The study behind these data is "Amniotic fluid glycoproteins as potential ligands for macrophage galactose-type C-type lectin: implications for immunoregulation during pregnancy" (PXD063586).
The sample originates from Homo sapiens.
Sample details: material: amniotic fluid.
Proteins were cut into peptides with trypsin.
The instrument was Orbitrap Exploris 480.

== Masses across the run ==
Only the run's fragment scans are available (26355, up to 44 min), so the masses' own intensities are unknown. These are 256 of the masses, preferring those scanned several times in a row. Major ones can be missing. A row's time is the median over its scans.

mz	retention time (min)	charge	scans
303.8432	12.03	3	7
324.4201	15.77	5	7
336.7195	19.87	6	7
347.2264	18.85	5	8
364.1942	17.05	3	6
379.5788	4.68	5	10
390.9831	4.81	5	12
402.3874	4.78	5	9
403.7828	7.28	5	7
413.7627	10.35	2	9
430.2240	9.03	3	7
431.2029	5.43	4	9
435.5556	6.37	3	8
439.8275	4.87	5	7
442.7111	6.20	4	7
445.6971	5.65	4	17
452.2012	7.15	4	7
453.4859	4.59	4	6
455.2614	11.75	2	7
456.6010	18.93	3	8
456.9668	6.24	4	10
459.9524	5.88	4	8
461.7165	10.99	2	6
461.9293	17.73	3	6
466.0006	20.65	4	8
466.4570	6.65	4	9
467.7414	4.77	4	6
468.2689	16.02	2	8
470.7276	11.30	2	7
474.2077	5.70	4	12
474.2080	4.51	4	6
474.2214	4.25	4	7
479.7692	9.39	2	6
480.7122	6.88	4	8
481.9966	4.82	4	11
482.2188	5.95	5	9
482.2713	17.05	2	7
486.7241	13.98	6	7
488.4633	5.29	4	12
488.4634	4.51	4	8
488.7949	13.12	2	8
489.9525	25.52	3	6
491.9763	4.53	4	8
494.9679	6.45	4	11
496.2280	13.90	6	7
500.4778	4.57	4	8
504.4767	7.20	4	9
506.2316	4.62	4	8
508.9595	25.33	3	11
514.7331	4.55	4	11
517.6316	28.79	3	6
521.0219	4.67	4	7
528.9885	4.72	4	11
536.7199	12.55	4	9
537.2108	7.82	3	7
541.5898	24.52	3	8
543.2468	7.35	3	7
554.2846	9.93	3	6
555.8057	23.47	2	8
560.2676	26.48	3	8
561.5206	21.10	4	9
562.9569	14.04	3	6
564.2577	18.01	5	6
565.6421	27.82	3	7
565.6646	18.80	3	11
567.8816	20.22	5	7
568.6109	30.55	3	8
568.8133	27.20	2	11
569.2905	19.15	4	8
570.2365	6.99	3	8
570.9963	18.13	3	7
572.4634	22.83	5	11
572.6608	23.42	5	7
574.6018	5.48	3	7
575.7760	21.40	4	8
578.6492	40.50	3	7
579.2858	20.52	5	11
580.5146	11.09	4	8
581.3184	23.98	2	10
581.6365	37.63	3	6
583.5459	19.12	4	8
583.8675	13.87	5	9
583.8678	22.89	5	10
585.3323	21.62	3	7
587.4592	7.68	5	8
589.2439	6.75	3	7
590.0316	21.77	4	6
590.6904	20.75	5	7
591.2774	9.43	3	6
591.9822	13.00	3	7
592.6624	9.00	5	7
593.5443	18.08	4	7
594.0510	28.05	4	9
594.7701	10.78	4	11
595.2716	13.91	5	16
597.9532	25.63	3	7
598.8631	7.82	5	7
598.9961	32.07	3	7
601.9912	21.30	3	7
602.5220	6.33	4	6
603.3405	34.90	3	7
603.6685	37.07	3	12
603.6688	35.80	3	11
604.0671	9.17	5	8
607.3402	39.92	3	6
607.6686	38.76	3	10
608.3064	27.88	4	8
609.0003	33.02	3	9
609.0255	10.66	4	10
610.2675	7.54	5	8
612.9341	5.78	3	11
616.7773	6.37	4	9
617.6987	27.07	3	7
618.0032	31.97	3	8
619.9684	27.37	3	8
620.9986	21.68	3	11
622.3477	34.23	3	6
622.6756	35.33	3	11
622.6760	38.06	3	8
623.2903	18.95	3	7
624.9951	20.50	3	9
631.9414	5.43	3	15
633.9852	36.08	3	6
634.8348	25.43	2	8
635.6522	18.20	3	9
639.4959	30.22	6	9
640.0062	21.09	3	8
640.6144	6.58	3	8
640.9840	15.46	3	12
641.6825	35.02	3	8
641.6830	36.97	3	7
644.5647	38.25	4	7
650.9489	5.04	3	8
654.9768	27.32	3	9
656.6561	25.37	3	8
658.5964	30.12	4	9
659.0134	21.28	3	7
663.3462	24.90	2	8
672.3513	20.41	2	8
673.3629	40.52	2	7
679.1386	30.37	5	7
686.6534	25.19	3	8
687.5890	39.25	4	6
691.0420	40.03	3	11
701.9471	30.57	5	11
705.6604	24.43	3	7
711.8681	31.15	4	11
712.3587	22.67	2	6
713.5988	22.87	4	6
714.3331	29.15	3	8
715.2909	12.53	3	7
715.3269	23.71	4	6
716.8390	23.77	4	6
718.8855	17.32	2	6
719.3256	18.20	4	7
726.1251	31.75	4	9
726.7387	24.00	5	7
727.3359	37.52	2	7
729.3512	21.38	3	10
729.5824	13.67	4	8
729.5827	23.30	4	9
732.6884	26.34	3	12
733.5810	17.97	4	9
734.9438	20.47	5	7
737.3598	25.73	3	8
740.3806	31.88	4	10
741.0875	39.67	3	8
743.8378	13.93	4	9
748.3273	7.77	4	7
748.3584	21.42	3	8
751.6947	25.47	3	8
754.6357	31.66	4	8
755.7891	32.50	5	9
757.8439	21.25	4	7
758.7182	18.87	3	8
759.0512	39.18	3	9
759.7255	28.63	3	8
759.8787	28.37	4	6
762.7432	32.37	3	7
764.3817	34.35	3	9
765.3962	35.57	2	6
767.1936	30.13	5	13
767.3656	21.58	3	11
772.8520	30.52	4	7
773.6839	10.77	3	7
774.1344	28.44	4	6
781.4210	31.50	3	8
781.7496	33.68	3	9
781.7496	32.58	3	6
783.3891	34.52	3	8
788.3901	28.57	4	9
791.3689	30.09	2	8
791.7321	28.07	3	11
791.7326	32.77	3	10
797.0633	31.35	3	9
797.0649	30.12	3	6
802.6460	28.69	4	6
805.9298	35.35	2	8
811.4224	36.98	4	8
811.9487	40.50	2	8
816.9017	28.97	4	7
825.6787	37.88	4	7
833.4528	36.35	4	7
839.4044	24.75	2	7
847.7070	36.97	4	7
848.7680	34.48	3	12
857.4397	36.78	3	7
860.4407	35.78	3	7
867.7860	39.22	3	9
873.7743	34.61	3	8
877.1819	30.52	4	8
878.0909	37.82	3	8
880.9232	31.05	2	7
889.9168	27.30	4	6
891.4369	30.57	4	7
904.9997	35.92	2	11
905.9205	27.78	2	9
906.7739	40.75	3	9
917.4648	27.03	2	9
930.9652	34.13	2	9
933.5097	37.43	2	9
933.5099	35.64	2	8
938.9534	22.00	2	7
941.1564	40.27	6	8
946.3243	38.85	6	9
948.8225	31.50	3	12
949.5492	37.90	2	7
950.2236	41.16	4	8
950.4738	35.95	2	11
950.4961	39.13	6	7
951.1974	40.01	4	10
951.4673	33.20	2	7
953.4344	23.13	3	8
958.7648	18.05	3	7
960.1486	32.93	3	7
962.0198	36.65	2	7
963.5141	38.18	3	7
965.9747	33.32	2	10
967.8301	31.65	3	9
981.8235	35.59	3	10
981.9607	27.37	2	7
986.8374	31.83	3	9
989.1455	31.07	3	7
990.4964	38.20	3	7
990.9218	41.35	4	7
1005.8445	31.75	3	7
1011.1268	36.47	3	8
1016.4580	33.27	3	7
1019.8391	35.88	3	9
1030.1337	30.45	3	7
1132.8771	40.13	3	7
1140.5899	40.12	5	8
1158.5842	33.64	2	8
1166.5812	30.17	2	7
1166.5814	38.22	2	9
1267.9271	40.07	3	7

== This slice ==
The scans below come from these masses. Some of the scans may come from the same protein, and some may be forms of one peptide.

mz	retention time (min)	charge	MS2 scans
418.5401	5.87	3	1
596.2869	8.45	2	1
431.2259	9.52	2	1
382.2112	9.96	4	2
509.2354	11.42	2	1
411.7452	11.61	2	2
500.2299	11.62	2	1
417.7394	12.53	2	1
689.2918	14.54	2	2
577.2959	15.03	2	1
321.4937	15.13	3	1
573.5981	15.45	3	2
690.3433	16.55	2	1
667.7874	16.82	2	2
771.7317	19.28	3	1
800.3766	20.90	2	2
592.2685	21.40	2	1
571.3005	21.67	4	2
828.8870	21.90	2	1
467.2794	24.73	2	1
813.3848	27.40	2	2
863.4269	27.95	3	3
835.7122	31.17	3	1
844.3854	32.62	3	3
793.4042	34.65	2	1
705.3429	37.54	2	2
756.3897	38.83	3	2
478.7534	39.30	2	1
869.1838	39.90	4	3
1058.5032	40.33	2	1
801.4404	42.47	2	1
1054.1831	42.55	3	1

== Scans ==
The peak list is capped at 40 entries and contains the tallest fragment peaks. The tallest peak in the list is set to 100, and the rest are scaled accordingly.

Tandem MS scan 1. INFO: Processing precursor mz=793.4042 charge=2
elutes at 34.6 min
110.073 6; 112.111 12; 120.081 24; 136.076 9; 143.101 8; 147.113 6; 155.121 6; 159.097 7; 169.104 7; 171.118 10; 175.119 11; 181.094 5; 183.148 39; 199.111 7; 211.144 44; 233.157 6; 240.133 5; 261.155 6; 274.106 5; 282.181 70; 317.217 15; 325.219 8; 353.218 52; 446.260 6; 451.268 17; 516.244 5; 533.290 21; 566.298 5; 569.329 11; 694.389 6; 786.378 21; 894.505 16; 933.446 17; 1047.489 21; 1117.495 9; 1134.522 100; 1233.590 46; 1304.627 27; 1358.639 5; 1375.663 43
Assigned peaks:
* 175.12 = y1+
* 451.27 = y3+
* 566.30 = y4+
* 786.38 = y6+
* 933.45 = y7+
* 1047.49 = y8+
* 1134.52 = y9+
* 1233.59 = y10+
* 1304.63 = y11+
* 1375.66 = y12+
* 211.14 = b2+
* 282.18 = b3+
* 353.22 = b4+
* 1117.50 = y9-NH3+
* 1358.64 = y12-NH3+
* 112.11 = a1+
* 183.15 = a2+
* 120.08 = imm(F)
* 136.08 = imm(Y)
Sequences that fit:
1. (+26)-LAAAVSNFGYDLYR (0.85)
2. none of these (0.15)

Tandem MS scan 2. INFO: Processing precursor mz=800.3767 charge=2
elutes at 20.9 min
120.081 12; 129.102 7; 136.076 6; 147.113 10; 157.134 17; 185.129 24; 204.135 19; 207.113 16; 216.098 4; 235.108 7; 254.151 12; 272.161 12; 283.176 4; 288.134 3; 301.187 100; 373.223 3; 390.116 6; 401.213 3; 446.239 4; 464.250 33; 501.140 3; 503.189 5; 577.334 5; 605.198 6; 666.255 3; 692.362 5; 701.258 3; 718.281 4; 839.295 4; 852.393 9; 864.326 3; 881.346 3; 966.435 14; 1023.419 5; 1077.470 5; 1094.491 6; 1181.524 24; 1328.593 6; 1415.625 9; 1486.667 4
Assigned peaks:
* 147.11 = y1+
* 204.14 = y2+
* 301.19 = y3+
* 464.25 = y4+
* 577.33 = y5+
* 692.36 = y6+
* 852.39 = y7+
* 966.44 = y8+
* 1094.49 = y9+
* 1181.52 = y10+
* 1328.59 = y11+
* 1415.63 = y12+
* 1486.67 = y13+
* 185.13 = b2+
* 272.16 = b3+
* 1023.42 = b9+
* 129.10 = y1-H2O+
* 283.18 = y3-H2O+
* 446.24 = y4-H2O+
* 1077.47 = y9-NH3+
* 254.15 = b3-H2O+
* 157.13 = a2+
* 207.11 = int SF-CO
* 216.10 = int SQ
* 235.11 = int SF
* 503.19 = int NC(cam)DI
* 120.08 = imm(F)
* 136.08 = imm(Y)
Sequences that fit:
1. IASFSQNC(cam)DIYPGK (0.99)

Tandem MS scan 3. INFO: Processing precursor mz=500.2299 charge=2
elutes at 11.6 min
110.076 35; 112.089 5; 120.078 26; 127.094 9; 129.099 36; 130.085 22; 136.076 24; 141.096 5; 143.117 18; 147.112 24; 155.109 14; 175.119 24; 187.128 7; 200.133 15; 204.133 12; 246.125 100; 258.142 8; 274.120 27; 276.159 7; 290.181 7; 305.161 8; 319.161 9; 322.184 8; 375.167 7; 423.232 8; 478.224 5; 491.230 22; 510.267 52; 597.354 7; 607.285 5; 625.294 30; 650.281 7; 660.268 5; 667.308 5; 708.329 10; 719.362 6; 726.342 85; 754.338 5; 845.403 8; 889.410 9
Assigned peaks: -
Sequences that fit: no peptide assigned

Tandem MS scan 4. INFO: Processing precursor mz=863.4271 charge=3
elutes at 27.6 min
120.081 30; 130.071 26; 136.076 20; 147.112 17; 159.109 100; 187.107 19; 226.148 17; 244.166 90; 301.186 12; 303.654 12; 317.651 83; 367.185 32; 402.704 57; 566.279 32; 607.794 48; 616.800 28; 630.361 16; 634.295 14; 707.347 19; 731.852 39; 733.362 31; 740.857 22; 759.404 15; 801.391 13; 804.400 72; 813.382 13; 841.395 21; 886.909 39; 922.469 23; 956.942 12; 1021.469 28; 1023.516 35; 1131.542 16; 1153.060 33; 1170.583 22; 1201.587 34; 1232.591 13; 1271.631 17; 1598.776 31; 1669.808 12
Assigned peaks:
* 147.11 = y1+
* 244.17 = y2+
* 630.36 = y5+
* 759.40 = y6+
* 922.47 = y7+
* 1023.52 = y8+
* 1170.58 = y9+
* 1271.63 = y10+
* 1598.78 = y13+
* 1669.81 = y14+
* 1153.06 = y20++
* 1201.59 = y21++
* 801.39 = y21+++
* 187.11 = b2+
* 634.30 = int PPSASH(cam)
* 120.08 = imm(F)
* 136.08 = imm(Y)
Sequences that fit:
1. SVPPSASH(cam)VAPTETFTYEWTVPK (0.65)
2. none of these (0.35)

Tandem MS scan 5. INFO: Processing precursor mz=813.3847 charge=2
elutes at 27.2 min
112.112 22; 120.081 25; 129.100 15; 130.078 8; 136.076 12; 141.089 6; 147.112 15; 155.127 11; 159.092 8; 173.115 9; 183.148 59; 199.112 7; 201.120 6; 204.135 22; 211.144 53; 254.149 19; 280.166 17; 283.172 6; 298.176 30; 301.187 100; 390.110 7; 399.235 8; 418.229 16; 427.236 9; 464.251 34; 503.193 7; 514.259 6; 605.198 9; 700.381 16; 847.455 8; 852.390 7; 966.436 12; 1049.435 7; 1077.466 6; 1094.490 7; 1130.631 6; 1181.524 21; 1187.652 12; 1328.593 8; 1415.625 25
Against scan 2, this peptide measures about 26.02 Da heavier. The peaks in common include scan 2's y3+, y4+, y7+, y8+, y9+, y10+, y11+ and y12+. Moved by the same mass: that scan's b2+ to 211.14, b3+ to 298.18, b9+ to 1049.44.
Assigned peaks:
* 147.11 = y1+
* 204.14 = y2+
* 301.19 = y3+
* 464.25 = y4+
* 852.39 = y7+
* 966.44 = y8+
* 1094.49 = y9+
* 1181.52 = y10+
* 1328.59 = y11+
* 1415.63 = y12+
* 211.14 = b2+
* 298.18 = b3+
* 1049.44 = b9+
* 1077.47 = y9-NH3+
* 280.17 = b3-H2O+
* 427.24 = b4-H2O+
* 112.11 = a1+
* 183.15 = a2+
* 390.11 = int NC(cam)D
* 503.19 = int NC(cam)DI
* 120.08 = imm(F)
* 136.08 = imm(Y)
Sequences that fit:
1. (+26)-IASFSQNC(cam)DIYPGK (0.75)
2. none of these (0.25)

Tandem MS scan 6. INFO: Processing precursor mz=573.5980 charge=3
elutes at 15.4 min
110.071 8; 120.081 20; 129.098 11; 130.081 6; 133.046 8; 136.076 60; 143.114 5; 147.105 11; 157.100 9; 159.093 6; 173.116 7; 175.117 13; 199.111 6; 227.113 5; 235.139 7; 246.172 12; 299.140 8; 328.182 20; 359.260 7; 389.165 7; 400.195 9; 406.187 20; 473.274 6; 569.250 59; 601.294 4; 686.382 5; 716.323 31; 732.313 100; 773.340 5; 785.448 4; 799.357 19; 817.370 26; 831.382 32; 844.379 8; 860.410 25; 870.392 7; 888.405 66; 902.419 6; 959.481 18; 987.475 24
Assigned peaks:
* 175.12 = y1+
* 406.19 = y3+
* 569.25 = y4+
* 732.31 = y5+
* 831.38 = y6+
* 902.42 = y7+
* 601.29 = b5+
* 716.32 = b6+
* 817.37 = b7+
* 888.41 = b8+
* 987.48 = b9+
* 799.36 = b7-H2O+
* 870.39 = b8-H2O+
* 860.41 = a8+
* 959.48 = a9+
* 136.08 = imm(Y)
Sequences that fit:
1. (ac)-SLRSDDTAVYYC(cam)AR (0.75)
2. none of these (0.25)

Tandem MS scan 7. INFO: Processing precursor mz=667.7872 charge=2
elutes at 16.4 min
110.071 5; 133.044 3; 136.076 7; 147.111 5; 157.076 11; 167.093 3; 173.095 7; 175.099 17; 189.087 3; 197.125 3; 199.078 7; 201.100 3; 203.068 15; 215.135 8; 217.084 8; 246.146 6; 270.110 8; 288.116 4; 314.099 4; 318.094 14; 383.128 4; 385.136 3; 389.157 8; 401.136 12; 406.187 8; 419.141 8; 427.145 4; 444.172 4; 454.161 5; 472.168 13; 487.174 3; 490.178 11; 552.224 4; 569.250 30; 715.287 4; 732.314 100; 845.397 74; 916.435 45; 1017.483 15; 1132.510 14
Assigned peaks: -
Sequences that fit: none found

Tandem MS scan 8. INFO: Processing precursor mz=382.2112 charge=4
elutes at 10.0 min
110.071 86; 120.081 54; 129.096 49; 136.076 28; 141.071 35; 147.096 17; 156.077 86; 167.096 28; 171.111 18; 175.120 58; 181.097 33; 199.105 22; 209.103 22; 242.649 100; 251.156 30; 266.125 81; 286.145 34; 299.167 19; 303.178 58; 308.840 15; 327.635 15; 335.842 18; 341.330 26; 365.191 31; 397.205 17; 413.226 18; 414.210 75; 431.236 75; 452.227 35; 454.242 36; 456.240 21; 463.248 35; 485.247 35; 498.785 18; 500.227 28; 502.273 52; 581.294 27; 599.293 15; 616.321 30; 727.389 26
Assigned peaks:
* 175.12 = y1+
* 303.18 = y2+
* 431.24 = y3+
* 502.27 = y4+
* 266.13 = b2+
* 365.19 = b3+
* 452.23 = b4+
* 599.29 = b5+
* 727.39 = b6+
* 463.25 = b8++
* 413.23 = y3-H2O+
* 414.21 = y3-NH3+
* 485.25 = y4-NH3+
* 454.24 = b8-H2O++
* 171.11 = int VA
* 110.07 = imm(H)
* 120.08 = imm(F)
Sequences that fit:
1. (cam)-AHVSFKPTVAQQR (0.60)
2. AH(cam)VSFKPTVAQQR (0.15)
3. none of these (0.25)
Positional isomers that this scan does not fully resolve.

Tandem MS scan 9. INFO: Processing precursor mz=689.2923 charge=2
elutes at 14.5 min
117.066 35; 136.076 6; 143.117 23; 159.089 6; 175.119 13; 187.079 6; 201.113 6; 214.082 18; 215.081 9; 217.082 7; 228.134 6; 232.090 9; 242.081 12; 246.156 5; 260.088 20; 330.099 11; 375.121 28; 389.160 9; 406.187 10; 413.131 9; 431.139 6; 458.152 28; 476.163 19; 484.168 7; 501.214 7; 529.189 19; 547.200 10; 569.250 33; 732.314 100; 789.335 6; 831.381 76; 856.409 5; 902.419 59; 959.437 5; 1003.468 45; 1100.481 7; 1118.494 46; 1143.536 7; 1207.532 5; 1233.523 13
Assigned peaks:
* 175.12 = y1+
* 246.16 = y2+
* 406.19 = y3+
* 569.25 = y4+
* 732.31 = y5+
* 831.38 = y6+
* 902.42 = y7+
* 1003.47 = y8+
* 1118.49 = y9+
* 1233.52 = y10+
* 260.09 = b2+
* 476.16 = b4+
* 547.20 = b5+
* 389.16 = y3-NH3+
* 1100.48 = y9-H2O+
* 242.08 = b2-H2O+
* 458.15 = b4-H2O+
* 529.19 = b5-H2O+
* 117.07 = a1+
* 232.09 = a2+
* 217.08 = int DT
* 136.08 = imm(Y)
Sequences that fit:
1. (cam)-SDDTAVYYC(cam)AR (0.85)
2. none of these (0.15)

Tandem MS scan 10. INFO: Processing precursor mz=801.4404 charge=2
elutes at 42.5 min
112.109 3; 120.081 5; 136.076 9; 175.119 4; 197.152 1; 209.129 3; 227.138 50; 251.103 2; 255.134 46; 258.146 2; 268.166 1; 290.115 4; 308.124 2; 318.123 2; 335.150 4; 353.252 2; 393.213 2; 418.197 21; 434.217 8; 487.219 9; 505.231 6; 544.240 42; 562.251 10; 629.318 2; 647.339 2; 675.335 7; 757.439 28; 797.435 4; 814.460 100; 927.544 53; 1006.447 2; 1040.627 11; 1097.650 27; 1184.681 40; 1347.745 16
Assigned peaks:
* 175.12 = y1+
* 335.15 = y2+
* 434.22 = y3+
* 757.44 = y6+
* 814.46 = y7+
* 927.54 = y8+
* 1040.63 = y9+
* 1097.65 = y10+
* 1184.68 = y11+
* 1347.75 = y12+
* 255.13 = b2+
* 418.20 = b3+
* 505.23 = b4+
* 562.25 = b5+
* 675.34 = b6+
* 318.12 = y2-NH3+
* 797.44 = y7-NH3+
* 487.22 = b4-H2O+
* 544.24 = b5-H2O+
* 227.14 = a2+
* 647.34 = a6+
* 251.10 = int YS
* 258.15 = int SGL
* 268.17 = int IGP
* 290.12 = int YSG-H2O
* 308.12 = int YSG
* 136.08 = imm(Y)
Sequences that fit:
1. (+26)-DLYSGLIGPLIVC(cam)R (0.85)
2. none of these (0.15)

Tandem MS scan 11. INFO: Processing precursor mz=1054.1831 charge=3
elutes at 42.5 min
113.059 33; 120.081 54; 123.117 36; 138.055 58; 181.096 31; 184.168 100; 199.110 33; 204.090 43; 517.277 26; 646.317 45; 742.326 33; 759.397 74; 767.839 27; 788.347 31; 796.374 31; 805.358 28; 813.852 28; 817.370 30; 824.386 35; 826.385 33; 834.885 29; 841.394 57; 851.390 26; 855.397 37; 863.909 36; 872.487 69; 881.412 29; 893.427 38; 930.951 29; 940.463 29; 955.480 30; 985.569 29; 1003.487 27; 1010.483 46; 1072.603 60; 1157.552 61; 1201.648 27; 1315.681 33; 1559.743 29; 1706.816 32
Assigned peaks:
* 517.28 = y4+
* 646.32 = y5+
* 759.40 = y6+
* 872.49 = y7+
* 985.57 = y8+
* 1072.60 = y9+
* 1201.65 = y10+
* 1315.68 = y11+
* 1559.74 = y13+
* 1706.82 = y14+
* 1010.48 = b8+
* 1157.55 = b9+
* 120.08 = imm(F)
Sequences that fit:
1. DVDKEFYLFPTVFDENESLLLEDNIR (0.90)

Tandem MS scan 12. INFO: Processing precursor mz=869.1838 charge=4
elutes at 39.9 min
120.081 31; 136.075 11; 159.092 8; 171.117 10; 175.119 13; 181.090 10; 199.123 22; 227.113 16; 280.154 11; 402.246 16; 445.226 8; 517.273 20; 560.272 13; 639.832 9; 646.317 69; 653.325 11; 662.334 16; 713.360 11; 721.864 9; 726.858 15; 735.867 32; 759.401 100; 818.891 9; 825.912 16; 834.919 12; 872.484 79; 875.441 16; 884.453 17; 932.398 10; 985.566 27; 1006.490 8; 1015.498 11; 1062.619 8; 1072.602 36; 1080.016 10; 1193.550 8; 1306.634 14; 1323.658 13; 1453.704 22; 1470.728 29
Assigned peaks:
* 175.12 = y1+
* 402.25 = y3+
* 517.27 = y4+
* 646.32 = y5+
* 759.40 = y6+
* 872.48 = y7+
* 985.57 = y8+
* 1072.60 = y9+
* 1323.66 = b10+
* 662.33 = b10++
* 1470.73 = b11+
* 735.87 = b11++
* 834.92 = b13++
* 884.45 = b14++
* 1015.50 = b16++
* 1080.02 = b17++
* 1193.55 = b9-NH3+
* 1306.63 = b10-NH3+
* 653.33 = b10-H2O++
* 1453.70 = b11-NH3+
* 726.86 = b11-H2O++
* 825.91 = b13-H2O++
* 875.44 = b14-H2O++
* 1006.49 = b16-H2O++
* 560.27 = int PTVFD
* 120.08 = imm(F)
* 136.08 = imm(Y)
Sequences that fit:
1. QK(cam)DVDKEFYLFPTVFDENESLLLEDNIR (0.25)
2. QKDVDK(cam)EFYLFPTVFDENESLLLEDNIR (0.25)
3. QKDVDKE(cam)FYLFPTVFDENESLLLEDNIR (0.05)
4. QKD(cam)VDKEFYLFPTVFDENESLLLEDNIR (0.05)
5. none of these (0.40)
Positional isomers that this scan does not fully resolve.

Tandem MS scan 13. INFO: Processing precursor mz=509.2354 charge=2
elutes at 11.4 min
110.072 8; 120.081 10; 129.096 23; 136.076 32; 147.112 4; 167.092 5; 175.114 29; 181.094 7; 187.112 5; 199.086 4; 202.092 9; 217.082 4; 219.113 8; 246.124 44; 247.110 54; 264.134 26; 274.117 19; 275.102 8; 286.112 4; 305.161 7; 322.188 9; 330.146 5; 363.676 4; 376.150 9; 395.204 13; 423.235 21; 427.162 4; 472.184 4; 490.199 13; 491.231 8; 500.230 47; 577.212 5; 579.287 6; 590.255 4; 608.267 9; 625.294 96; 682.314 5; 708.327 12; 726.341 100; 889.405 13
Assigned peaks:
* 322.19 = y2+
* 423.24 = y3+
* 625.29 = y5+
* 726.34 = y6+
* 363.68 = y6++
* 889.41 = y7+
* 305.16 = y2-NH3+
* 608.27 = y5-NH3+
* 708.33 = y6-H2O+
* 274.12 = b2-H2O+
* 275.10 = b2-NH3+
* 376.15 = b3-NH3+
* 264.13 = a2+
* 500.23 = precursor-H2O++
* 217.08 = int TD
* 120.08 = imm(F)
* 136.08 = imm(Y)
Sequences that fit:
1. QYTDSTFR (0.99)

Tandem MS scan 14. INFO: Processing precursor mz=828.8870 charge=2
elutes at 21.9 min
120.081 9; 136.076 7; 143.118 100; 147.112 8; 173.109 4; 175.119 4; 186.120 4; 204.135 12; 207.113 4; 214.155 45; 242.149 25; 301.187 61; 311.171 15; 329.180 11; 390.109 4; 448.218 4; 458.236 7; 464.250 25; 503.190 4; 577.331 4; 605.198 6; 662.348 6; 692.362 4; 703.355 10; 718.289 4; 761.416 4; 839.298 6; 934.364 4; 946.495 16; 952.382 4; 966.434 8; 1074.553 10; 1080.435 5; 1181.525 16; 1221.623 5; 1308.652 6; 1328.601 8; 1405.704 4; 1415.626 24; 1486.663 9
Compared with scan 2, the neutral mass is about 57.02 Da heavier. Recurring here: that scan's y4+, y5+, y6+, y8+, y10+, y11+, y12+ and y13+. Moved by the same mass: that scan's b2+ to 242.15, b3+ to 329.18, b9+ to 1080.44.
Assigned peaks:
* 147.11 = y1+
* 204.14 = y2+
* 301.19 = y3+
* 464.25 = y4+
* 577.33 = y5+
* 692.36 = y6+
* 966.43 = y8+
* 1181.53 = y10+
* 1328.60 = y11+
* 1415.63 = y12+
* 1486.66 = y13+
* 242.15 = b2+
* 329.18 = b3+
* 1080.44 = b9+
* 311.17 = b3-H2O+
* 458.24 = b4-H2O+
* 143.12 = a1+
* 214.16 = a2+
* 390.11 = int NC(cam)D
* 503.19 = int NC(cam)DI
* 120.08 = imm(F)
* 136.08 = imm(Y)
Sequences that fit:
1. (cam)-IASFSQNC(cam)DIYPGK (0.85)
2. none of these (0.15)

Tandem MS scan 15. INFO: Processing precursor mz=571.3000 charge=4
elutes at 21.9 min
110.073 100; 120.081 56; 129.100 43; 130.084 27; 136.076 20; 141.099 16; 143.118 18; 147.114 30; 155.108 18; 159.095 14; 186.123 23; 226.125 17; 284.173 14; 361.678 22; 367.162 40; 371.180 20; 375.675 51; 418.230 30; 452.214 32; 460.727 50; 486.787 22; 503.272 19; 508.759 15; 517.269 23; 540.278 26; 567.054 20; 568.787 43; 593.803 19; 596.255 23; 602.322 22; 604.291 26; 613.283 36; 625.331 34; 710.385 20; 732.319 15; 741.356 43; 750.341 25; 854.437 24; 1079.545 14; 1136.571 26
Assigned peaks:
* 147.11 = y1+
* 418.23 = y4+
* 604.29 = y6+
* 741.36 = y7+
* 371.18 = y7++
* 854.44 = y8+
* 1079.55 = y10+
* 540.28 = y10++
* 1136.57 = y11+
* 568.79 = y11++
* 625.33 = y12++
* 710.39 = y14++
* 613.28 = b5+
* 750.34 = b6+
* 375.68 = b6++
* 460.73 = b8++
* 517.27 = b9++
* 602.32 = b11++
* 596.26 = b5-NH3+
* 367.16 = b6-NH3++
* 452.21 = b8-NH3++
* 508.76 = b9-NH3++
* 593.80 = b11-NH3++
* 110.07 = imm(H)
Sequences that fit:
1. (+26)-KAEEEHLGILGPQLHADVGDK (0.80)
2. none of these (0.20)

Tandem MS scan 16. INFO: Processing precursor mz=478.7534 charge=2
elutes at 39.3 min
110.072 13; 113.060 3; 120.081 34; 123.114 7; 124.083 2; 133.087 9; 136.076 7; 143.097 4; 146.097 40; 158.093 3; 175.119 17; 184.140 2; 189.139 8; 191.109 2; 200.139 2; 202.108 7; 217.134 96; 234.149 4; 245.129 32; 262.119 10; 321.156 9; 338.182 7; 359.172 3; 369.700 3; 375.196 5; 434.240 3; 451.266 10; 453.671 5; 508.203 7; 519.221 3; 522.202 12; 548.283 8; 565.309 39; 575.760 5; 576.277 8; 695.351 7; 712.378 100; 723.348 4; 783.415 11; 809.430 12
Assigned peaks:
* 175.12 = y1+
* 338.18 = y2+
* 451.27 = y3+
* 565.31 = y4+
* 712.38 = y5+
* 783.42 = y6+
* 245.13 = b2+
* 158.09 = y1-NH3+
* 321.16 = y2-NH3+
* 434.24 = y3-NH3+
* 548.28 = y4-NH3+
* 695.35 = y5-NH3+
* 146.10 = a1+
* 217.13 = a2+
* 262.12 = int FN
* 120.08 = imm(F)
* 136.08 = imm(Y)
Sequences that fit:
1. (+26)-FAFNLYR (0.85)
2. none of these (0.15)

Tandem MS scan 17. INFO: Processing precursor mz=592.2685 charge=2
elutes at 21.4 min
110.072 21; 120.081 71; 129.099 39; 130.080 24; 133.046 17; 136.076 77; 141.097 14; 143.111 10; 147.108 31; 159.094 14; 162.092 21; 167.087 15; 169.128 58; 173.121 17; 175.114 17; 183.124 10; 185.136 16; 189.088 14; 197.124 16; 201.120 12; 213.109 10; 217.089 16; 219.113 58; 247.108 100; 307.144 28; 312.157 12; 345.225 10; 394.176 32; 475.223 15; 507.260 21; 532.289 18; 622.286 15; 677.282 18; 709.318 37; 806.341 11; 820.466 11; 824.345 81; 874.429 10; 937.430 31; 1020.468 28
Assigned peaks:
* 307.14 = y2+
* 394.18 = y3+
* 507.26 = y4+
* 622.29 = y5+
* 709.32 = y6+
* 824.35 = y7+
* 937.43 = y8+
* 247.11 = b2+
* 475.22 = b4+
* 677.28 = b6+
* 806.34 = y7-H2O+
* 162.09 = a1+
* 219.11 = a2+
* 136.08 = imm(Y)
Sequences that fit:
1. (+26)-YGLDSDLSC(cam)K (0.60)
2. none of these (0.40)

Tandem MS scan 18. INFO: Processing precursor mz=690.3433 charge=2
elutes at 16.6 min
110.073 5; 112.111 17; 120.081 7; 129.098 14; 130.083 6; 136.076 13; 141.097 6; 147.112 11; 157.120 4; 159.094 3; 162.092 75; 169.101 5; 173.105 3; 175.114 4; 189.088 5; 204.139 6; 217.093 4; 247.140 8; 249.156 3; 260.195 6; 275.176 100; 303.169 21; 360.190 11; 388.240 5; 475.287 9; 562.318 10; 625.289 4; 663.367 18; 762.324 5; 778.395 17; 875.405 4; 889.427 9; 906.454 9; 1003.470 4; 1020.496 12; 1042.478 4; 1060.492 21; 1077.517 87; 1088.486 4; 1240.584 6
Assigned peaks:
* 147.11 = y1+
* 260.20 = y2+
* 475.29 = y4+
* 562.32 = y5+
* 663.37 = y6+
* 778.40 = y7+
* 906.45 = y8+
* 1020.50 = y9+
* 1077.52 = y10+
* 1240.58 = y11+
* 303.17 = b2+
* 360.19 = b3+
* 889.43 = y8-NH3+
* 1003.47 = y9-NH3+
* 1060.49 = y10-NH3+
* 112.11 = a1+
* 275.18 = a2+
* 189.09 = int TS
* 136.08 = imm(Y)
Sequences that fit:
1. (+26)-IYGNQDTSSQLK (0.75)
2. none of these (0.25)

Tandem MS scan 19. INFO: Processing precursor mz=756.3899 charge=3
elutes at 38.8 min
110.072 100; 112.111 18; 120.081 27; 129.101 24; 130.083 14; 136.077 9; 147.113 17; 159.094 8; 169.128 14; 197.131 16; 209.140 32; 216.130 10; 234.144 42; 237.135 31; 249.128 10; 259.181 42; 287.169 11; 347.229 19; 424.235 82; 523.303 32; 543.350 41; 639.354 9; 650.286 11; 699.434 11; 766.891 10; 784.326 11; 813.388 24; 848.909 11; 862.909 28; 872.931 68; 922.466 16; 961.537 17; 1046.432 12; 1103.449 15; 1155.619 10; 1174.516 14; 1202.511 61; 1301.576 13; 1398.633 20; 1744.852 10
Assigned peaks:
* 147.11 = y1+
* 234.14 = y2+
* 347.23 = y3+
* 543.35 = y5+
* 699.43 = y7+
* 961.54 = y9+
* 1155.62 = y11+
* 766.89 = y14++
* 1744.85 = y16+
* 872.93 = y16++
* 922.47 = y17++
* 424.24 = b3+
* 523.30 = b4+
* 862.91 = b15++
* 129.10 = y1-H2O+
* 259.18 = a2+
* 209.14 = int HV-CO
* 237.14 = int HV
* 110.07 = imm(H)
* 120.08 = imm(F)
Sequences that fit:
1. (+26)-FLHVPDTFEGHFDGVPVISK (0.85)
2. none of these (0.15)

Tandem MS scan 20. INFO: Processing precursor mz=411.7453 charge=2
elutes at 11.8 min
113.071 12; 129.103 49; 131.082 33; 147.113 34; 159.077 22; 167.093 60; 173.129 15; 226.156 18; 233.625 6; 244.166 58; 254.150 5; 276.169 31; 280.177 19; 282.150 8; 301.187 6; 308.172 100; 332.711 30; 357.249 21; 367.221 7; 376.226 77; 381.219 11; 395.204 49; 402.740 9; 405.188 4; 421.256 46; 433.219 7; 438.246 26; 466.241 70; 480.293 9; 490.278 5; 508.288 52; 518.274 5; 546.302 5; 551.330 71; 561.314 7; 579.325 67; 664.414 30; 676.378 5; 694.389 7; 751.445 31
Assigned peaks:
* 147.11 = y1+
* 244.17 = y2+
* 664.41 = y6+
* 332.71 = y6++
* 159.08 = b2+
* 395.20 = b4+
* 508.29 = b5+
* 579.33 = b6+
* 676.38 = b7+
* 129.10 = y1-H2O+
* 226.16 = y2-H2O+
* 490.28 = b5-H2O+
* 561.31 = b6-H2O+
* 131.08 = a2+
* 480.29 = a5+
* 551.33 = a6+
* 402.74 = precursor-H2O++
* 421.26 = int VHLA
Sequences that fit:
1. GTVHLAPK (0.98)

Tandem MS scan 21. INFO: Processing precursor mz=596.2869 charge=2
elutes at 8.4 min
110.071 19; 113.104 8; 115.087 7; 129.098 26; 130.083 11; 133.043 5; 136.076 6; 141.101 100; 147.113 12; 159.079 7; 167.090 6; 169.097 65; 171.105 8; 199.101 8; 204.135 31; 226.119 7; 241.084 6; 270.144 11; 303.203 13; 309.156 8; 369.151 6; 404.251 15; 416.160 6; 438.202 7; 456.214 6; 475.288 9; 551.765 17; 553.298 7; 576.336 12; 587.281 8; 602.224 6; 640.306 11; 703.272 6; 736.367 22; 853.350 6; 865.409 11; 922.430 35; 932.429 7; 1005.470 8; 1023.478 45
Assigned peaks:
* 147.11 = y1+
* 204.14 = y2+
* 303.20 = y3+
* 404.25 = y4+
* 475.29 = y5+
* 576.34 = y6+
* 736.37 = y7+
* 865.41 = y8+
* 922.43 = y9+
* 1023.48 = y10+
* 169.10 = b2+
* 270.14 = b3+
* 456.21 = b5+
* 1005.47 = y10-H2O+
* 309.16 = b4-H2O+
* 438.20 = b5-H2O+
* 141.10 = a2+
* 587.28 = precursor-H2O++
* 133.04 = imm(C(cam))
Sequences that fit:
1. (+26)-AATGEC(cam)TATVGK (0.80)
2. none of these (0.20)

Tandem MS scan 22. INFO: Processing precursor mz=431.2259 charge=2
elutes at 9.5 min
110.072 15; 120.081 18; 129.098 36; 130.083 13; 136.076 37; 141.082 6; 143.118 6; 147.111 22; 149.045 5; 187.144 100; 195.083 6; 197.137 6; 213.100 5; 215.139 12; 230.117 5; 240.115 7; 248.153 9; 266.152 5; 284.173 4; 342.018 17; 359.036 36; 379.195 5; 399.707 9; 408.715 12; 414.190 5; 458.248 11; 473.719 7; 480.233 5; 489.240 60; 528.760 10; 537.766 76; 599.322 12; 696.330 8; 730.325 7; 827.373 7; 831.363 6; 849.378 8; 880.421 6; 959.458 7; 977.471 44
Assigned peaks: -
Sequences that fit: unknown

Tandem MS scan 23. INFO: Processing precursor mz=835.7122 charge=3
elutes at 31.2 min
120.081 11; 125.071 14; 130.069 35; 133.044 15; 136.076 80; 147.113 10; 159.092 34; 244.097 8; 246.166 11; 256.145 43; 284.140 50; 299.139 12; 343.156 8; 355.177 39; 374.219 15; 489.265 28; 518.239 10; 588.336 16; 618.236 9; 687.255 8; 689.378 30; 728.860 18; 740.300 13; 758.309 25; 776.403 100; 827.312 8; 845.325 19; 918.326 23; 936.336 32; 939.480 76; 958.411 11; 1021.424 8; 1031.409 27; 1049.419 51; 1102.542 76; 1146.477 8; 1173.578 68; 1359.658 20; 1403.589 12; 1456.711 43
Assigned peaks:
* 147.11 = y1+
* 489.27 = y4+
* 588.34 = y5+
* 689.38 = y6+
* 939.48 = y8+
* 1102.54 = y9+
* 1173.58 = y10+
* 1359.66 = y11+
* 1456.71 = y12+
* 728.86 = y12++
* 618.24 = b7+
* 936.34 = b10+
* 1049.42 = b11+
* 1146.48 = b12+
* 1403.59 = b14+
* 687.26 = b8-H2O+
* 918.33 = b10-H2O+
* 1031.41 = b11-H2O+
* 1021.42 = a11+
* 256.15 = int PW-CO
* 284.14 = int PW
* 355.18 = int PWA
* 518.24 = int PWAY
* 133.04 = imm(C(cam))
* 136.08 = imm(Y)
* 159.09 = imm(W)
Sequences that fit:
1. SGAGTEDSAC(cam)IPWAYYSTVDQVK (0.99)

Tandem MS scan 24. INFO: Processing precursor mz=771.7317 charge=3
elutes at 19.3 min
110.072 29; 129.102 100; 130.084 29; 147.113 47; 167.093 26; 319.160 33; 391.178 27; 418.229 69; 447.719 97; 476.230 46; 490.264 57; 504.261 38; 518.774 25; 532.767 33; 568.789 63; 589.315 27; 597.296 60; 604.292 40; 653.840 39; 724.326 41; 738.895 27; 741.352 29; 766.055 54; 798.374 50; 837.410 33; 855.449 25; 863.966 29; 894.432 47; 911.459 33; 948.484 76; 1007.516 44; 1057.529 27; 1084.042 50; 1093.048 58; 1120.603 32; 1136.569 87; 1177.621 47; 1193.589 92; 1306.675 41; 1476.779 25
Assigned peaks:
* 147.11 = y1+
* 319.16 = y3+
* 418.23 = y4+
* 604.29 = y6+
* 798.37 = y7+
* 911.46 = y8+
* 1136.57 = y10+
* 568.79 = y10++
* 1193.59 = y11+
* 597.30 = y11++
* 1306.68 = y12+
* 653.84 = y12++
* 1476.78 = y14+
* 738.90 = y14++
* 863.97 = y16++
* 1057.53 = y19++
* 1093.05 = y20++
* 724.33 = b6+
* 837.41 = b7+
* 894.43 = b8+
* 447.72 = b8++
* 1007.52 = b9+
* 504.26 = b9++
* 1120.60 = b10+
* 1177.62 = b11+
* 589.32 = b11++
* 855.45 = b15++
* 948.48 = b17++
* 1084.04 = b20++
* 129.10 = y1-H2O+
* 130.08 = y1-NH3+
* 391.18 = y7-NH3++
* 766.06 = precursor-NH3+++
* 110.07 = imm(H)
Sequences that fit:
1. KAEEEHLGILGPQLH(cam)ADVGDK (0.75)
2. none of these (0.25)

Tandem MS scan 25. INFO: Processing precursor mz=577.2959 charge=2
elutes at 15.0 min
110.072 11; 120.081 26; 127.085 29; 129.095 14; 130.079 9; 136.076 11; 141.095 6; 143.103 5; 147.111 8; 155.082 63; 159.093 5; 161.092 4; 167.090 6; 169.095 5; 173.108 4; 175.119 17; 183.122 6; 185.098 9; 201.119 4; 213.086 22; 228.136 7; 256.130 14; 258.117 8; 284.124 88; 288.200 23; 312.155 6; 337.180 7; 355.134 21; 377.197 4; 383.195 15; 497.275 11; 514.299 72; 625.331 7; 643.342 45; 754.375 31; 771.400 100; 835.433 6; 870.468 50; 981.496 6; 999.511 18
Assigned peaks:
* 175.12 = y1+
* 288.20 = y2+
* 514.30 = y4+
* 643.34 = y5+
* 771.40 = y6+
* 870.47 = y7+
* 999.51 = y8+
* 155.08 = b2+
* 284.12 = b3+
* 383.20 = b4+
* 497.28 = y4-NH3+
* 625.33 = y5-H2O+
* 754.38 = y6-NH3+
* 377.20 = y6-H2O++
* 981.50 = y8-H2O+
* 127.09 = a2+
* 256.13 = a3+
* 228.14 = int VQ
Sequences that fit:
1. (+26)-AGEVQEPELR (0.90)

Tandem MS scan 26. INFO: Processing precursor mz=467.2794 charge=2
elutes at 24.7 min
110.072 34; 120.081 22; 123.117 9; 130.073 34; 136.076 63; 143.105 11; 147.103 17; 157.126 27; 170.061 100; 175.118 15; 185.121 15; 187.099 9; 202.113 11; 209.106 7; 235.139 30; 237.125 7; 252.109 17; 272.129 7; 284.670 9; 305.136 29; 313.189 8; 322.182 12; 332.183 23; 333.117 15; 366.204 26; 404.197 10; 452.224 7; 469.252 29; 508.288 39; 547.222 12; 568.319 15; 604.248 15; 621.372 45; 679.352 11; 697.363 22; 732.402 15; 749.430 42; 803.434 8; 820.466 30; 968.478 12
Assigned peaks:
* 175.12 = y1+
* 508.29 = y4+
* 621.37 = y5+
* 749.43 = y6+
* 820.47 = y7+
* 313.19 = b3+
* 732.40 = y6-NH3+
* 803.43 = y7-NH3+
* 120.08 = imm(F)
Sequences that fit:
1. LAQLSVFR (0.99)

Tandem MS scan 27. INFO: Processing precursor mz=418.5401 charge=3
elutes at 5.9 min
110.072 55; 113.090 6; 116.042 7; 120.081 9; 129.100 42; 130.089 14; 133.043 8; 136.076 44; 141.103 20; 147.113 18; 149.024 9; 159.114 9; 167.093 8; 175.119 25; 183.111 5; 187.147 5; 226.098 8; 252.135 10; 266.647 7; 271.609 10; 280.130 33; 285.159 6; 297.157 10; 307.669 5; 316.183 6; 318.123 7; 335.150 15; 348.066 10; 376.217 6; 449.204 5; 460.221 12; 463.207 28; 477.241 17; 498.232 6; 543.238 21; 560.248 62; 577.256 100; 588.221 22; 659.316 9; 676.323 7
Assigned peaks:
* 175.12 = y1+
* 335.15 = y2+
* 463.21 = y3+
* 577.26 = y4+
* 676.32 = y5+
* 477.24 = b3+
* 318.12 = y2-NH3+
* 297.16 = b2-NH3+
* 460.22 = b3-NH3+
* 133.04 = imm(C(cam))
* 136.08 = imm(Y)
Sequences that fit:
1. QK(cam)YTVNQC(cam)R (0.50)
2. (cam)-QKYTVNQC(cam)R (0.20)
3. none of these (0.30)
Positional isomers that this scan does not fully resolve.

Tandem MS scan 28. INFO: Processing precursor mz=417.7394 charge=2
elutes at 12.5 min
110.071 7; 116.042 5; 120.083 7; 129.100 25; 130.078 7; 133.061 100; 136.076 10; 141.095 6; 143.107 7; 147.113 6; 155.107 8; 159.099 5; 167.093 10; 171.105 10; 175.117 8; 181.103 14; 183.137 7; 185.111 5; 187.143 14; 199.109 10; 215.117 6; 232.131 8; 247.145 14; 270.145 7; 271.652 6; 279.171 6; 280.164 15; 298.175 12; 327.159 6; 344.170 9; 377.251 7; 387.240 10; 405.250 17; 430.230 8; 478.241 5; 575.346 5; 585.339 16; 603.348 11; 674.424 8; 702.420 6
Assigned peaks:
* 133.06 = y1+
* 232.13 = y2+
* 430.23 = y4+
* 405.25 = b3+
* 603.35 = b5+
* 702.42 = b6+
* 387.24 = b3-H2O+
* 585.34 = b5-H2O+
* 377.25 = a3+
* 674.42 = a6+
* 199.11 = int PT
* 280.16 = int PTV-H2O
* 298.18 = int PTV
* 136.08 = imm(Y)
Sequences that fit:
1. KIYPTVN (0.70)
2. none of these (0.30)

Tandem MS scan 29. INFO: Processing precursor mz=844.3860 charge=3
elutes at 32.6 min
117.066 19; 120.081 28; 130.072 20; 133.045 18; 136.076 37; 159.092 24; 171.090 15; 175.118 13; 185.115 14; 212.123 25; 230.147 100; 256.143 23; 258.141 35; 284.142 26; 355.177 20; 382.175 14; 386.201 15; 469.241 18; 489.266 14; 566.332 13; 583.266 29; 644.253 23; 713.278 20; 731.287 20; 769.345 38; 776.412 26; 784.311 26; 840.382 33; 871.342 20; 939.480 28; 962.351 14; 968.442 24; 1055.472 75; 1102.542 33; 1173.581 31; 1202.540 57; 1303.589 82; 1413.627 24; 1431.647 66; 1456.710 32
Assigned peaks:
* 489.27 = y4+
* 776.41 = y7+
* 939.48 = y8+
* 1102.54 = y9+
* 1173.58 = y10+
* 1456.71 = y12+
* 644.25 = b7+
* 731.29 = b8+
* 962.35 = b10+
* 382.18 = b5-H2O+
* 713.28 = b8-H2O+
* 784.31 = b9-H2O+
* 355.18 = int PWA
* 133.05 = imm(C(cam))
* 136.08 = imm(Y)
* 159.09 = imm(W)
Sequences that fit:
1. (+26)-SGAGTEDSAC(cam)IPWAYYSTVDQVK (0.30)
2. none of these (0.70)

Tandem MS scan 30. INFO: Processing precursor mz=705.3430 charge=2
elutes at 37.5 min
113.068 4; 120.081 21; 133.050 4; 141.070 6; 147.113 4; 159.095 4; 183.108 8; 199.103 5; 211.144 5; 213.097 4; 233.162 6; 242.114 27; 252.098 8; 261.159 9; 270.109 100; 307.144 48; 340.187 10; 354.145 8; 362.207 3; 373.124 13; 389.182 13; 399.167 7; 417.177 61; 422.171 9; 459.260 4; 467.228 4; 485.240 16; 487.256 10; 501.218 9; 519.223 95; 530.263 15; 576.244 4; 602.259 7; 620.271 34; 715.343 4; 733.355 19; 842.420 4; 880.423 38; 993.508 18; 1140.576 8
Assigned peaks:
* 147.11 = y1+
* 307.14 = y2+
* 422.17 = y3+
* 519.22 = y4+
* 620.27 = y5+
* 733.36 = y6+
* 880.42 = y7+
* 993.51 = y8+
* 1140.58 = y9+
* 270.11 = b2+
* 417.18 = b3+
* 530.26 = b4+
* 501.22 = y4-H2O+
* 602.26 = y5-H2O+
* 715.34 = y6-H2O+
* 252.10 = b2-H2O+
* 399.17 = b3-H2O+
* 242.11 = a2+
* 389.18 = a3+
* 261.16 = int FL
* 362.21 = int FLT
* 459.26 = int FLTP
* 120.08 = imm(F)
Sequences that fit:
1. (+26)-ENFLFLTPDC(cam)K (0.90)

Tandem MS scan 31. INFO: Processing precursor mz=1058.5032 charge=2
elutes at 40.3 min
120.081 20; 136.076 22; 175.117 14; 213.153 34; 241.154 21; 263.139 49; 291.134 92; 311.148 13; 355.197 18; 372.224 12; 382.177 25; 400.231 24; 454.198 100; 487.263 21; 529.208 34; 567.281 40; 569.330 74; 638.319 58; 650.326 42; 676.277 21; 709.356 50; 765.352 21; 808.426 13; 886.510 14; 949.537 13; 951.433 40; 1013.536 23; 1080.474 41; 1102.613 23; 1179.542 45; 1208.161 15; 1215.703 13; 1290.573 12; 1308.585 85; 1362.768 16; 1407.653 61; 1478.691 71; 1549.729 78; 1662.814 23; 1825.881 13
Assigned peaks:
* 175.12 = y1+
* 400.23 = y3+
* 487.26 = y4+
* 650.33 = y5+
* 765.35 = y6+
* 951.43 = y7+
* 1080.47 = y8+
* 1179.54 = y9+
* 1308.59 = y10+
* 1407.65 = y11+
* 1478.69 = y12+
* 1549.73 = y13+
* 1662.81 = y14+
* 1825.88 = y15+
* 291.13 = b2+
* 454.20 = b3+
* 567.28 = b4+
* 638.32 = b5+
* 709.36 = b6+
* 808.43 = b7+
* 1290.57 = y10-H2O+
* 263.14 = a2+
* 136.08 = imm(Y)
Sequences that fit:
1. (+26)-TYYIAAVEVEWDYSPQR (0.85)
2. none of these (0.15)

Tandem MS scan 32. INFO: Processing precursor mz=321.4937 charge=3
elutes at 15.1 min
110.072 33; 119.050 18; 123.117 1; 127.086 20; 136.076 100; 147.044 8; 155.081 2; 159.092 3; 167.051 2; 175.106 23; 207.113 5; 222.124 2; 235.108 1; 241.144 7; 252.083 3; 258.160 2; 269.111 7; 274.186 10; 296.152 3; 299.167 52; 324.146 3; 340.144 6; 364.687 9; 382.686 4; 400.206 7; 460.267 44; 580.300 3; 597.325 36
Assigned peaks:
* 274.19 = y2+
* 460.27 = y3+
* 597.33 = y4+
* 299.17 = y4++
* 364.69 = y5++
* 400.21 = y6++
* 235.11 = b2+
* 222.12 = y3-NH3++
* 580.30 = y4-NH3+
* 207.11 = a2+
* 296.15 = int HW-CO
* 324.15 = int HW
* 340.14 = int AMH
* 110.07 = imm(H)
* 136.08 = imm(Y)
* 159.09 = imm(W)
Sequences that fit:
1. YAMHWVR (0.99)

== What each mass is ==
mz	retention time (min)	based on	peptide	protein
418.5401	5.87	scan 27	QK(cam)YTVNQC(cam)R (uncertain)	CP, if the peptide is right
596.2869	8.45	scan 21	(+26)-AATGEC(cam)TATVGK (uncertain)	KNG1, if the peptide is right
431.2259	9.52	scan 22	unknown	-
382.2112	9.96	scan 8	(cam)-AHVSFKPTVAQQR (uncertain)	ITIH2, if the peptide is right
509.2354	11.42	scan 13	QYTDSTFR	CP
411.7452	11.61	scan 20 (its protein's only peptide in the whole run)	GTVHLAPK	OBSCN (or a close relative) (rests on one peptide)
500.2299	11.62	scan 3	unknown	-
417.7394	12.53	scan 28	KIYPTVN (uncertain)	KNG1, if the peptide is right
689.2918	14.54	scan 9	(cam)-SDDTAVYYC(cam)AR	IGHV1-18 (or a close relative)
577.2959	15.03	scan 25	(+26)-AGEVQEPELR	AZGP1
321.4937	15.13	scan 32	YAMHWVR	IGHV3-64D (or a close relative)
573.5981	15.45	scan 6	(ac)-SLRSDDTAVYYC(cam)AR (uncertain)	IGHV1-18, if the peptide is right
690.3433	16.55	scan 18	(+26)-IYGNQDTSSQLK (uncertain)	ITIH2, if the peptide is right
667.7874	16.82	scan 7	unknown	-
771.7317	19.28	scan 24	KAEEEHLGILGPQLH(cam)ADVGDK (uncertain)	CP, if the peptide is right
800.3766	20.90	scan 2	IASFSQNC(cam)DIYPGK	KNG1
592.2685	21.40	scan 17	(+26)-YGLDSDLSC(cam)K (uncertain)	SERPINF1, if the peptide is right
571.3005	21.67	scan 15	(+26)-KAEEEHLGILGPQLHADVGDK (uncertain)	CP, if the peptide is right
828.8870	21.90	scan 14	(cam)-IASFSQNC(cam)DIYPGK	KNG1
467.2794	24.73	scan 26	LAQLSVFR	SERPINE2
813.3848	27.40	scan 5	(+26)-IASFSQNC(cam)DIYPGK (uncertain)	KNG1, if the peptide is right
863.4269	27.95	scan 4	SVPPSASH(cam)VAPTETFTYEWTVPK (uncertain)	CP, if the peptide is right
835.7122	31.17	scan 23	SGAGTEDSAC(cam)IPWAYYSTVDQVK	CP
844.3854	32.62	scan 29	(+26)-SGAGTEDSAC(cam)IPWAYYSTVDQVK (only a guess)	CP, if the peptide is right
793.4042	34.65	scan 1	(+26)-LAAAVSNFGYDLYR	SERPINF1
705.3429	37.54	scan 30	(+26)-ENFLFLTPDC(cam)K	KNG1
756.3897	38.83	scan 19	(+26)-FLHVPDTFEGHFDGVPVISK	ITIH2
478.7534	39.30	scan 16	(+26)-FAFNLYR	SERPIND1 (or a close relative)
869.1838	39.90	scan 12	QK(cam)DVDKEFYLFPTVFDENESLLLEDNIR (only a guess)	CP, if the peptide is right
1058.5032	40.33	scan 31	(+26)-TYYIAAVEVEWDYSPQR	CP
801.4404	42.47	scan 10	(+26)-DLYSGLIGPLIVC(cam)R	CP
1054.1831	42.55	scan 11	DVDKEFYLFPTVFDENESLLLEDNIR	CP

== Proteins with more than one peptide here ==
- Scans 2, 14 and 30: 2 peptides of Kininogen-1 (KNG1, P01042). These scans cover residues 209-219 and 241-254 of its 644 residues. Scans 5, 21 and 28 may belong here too.
- Scans 10, 11, 13, 23 and 31: 5 peptides of Ceruloplasmin (CP, P00450). These scans cover residues 573-598, 733-749, 786-793 and 865-901 of its 1065 residues. Scans 4, 12, 15, 24, 27 and 29 may belong here too.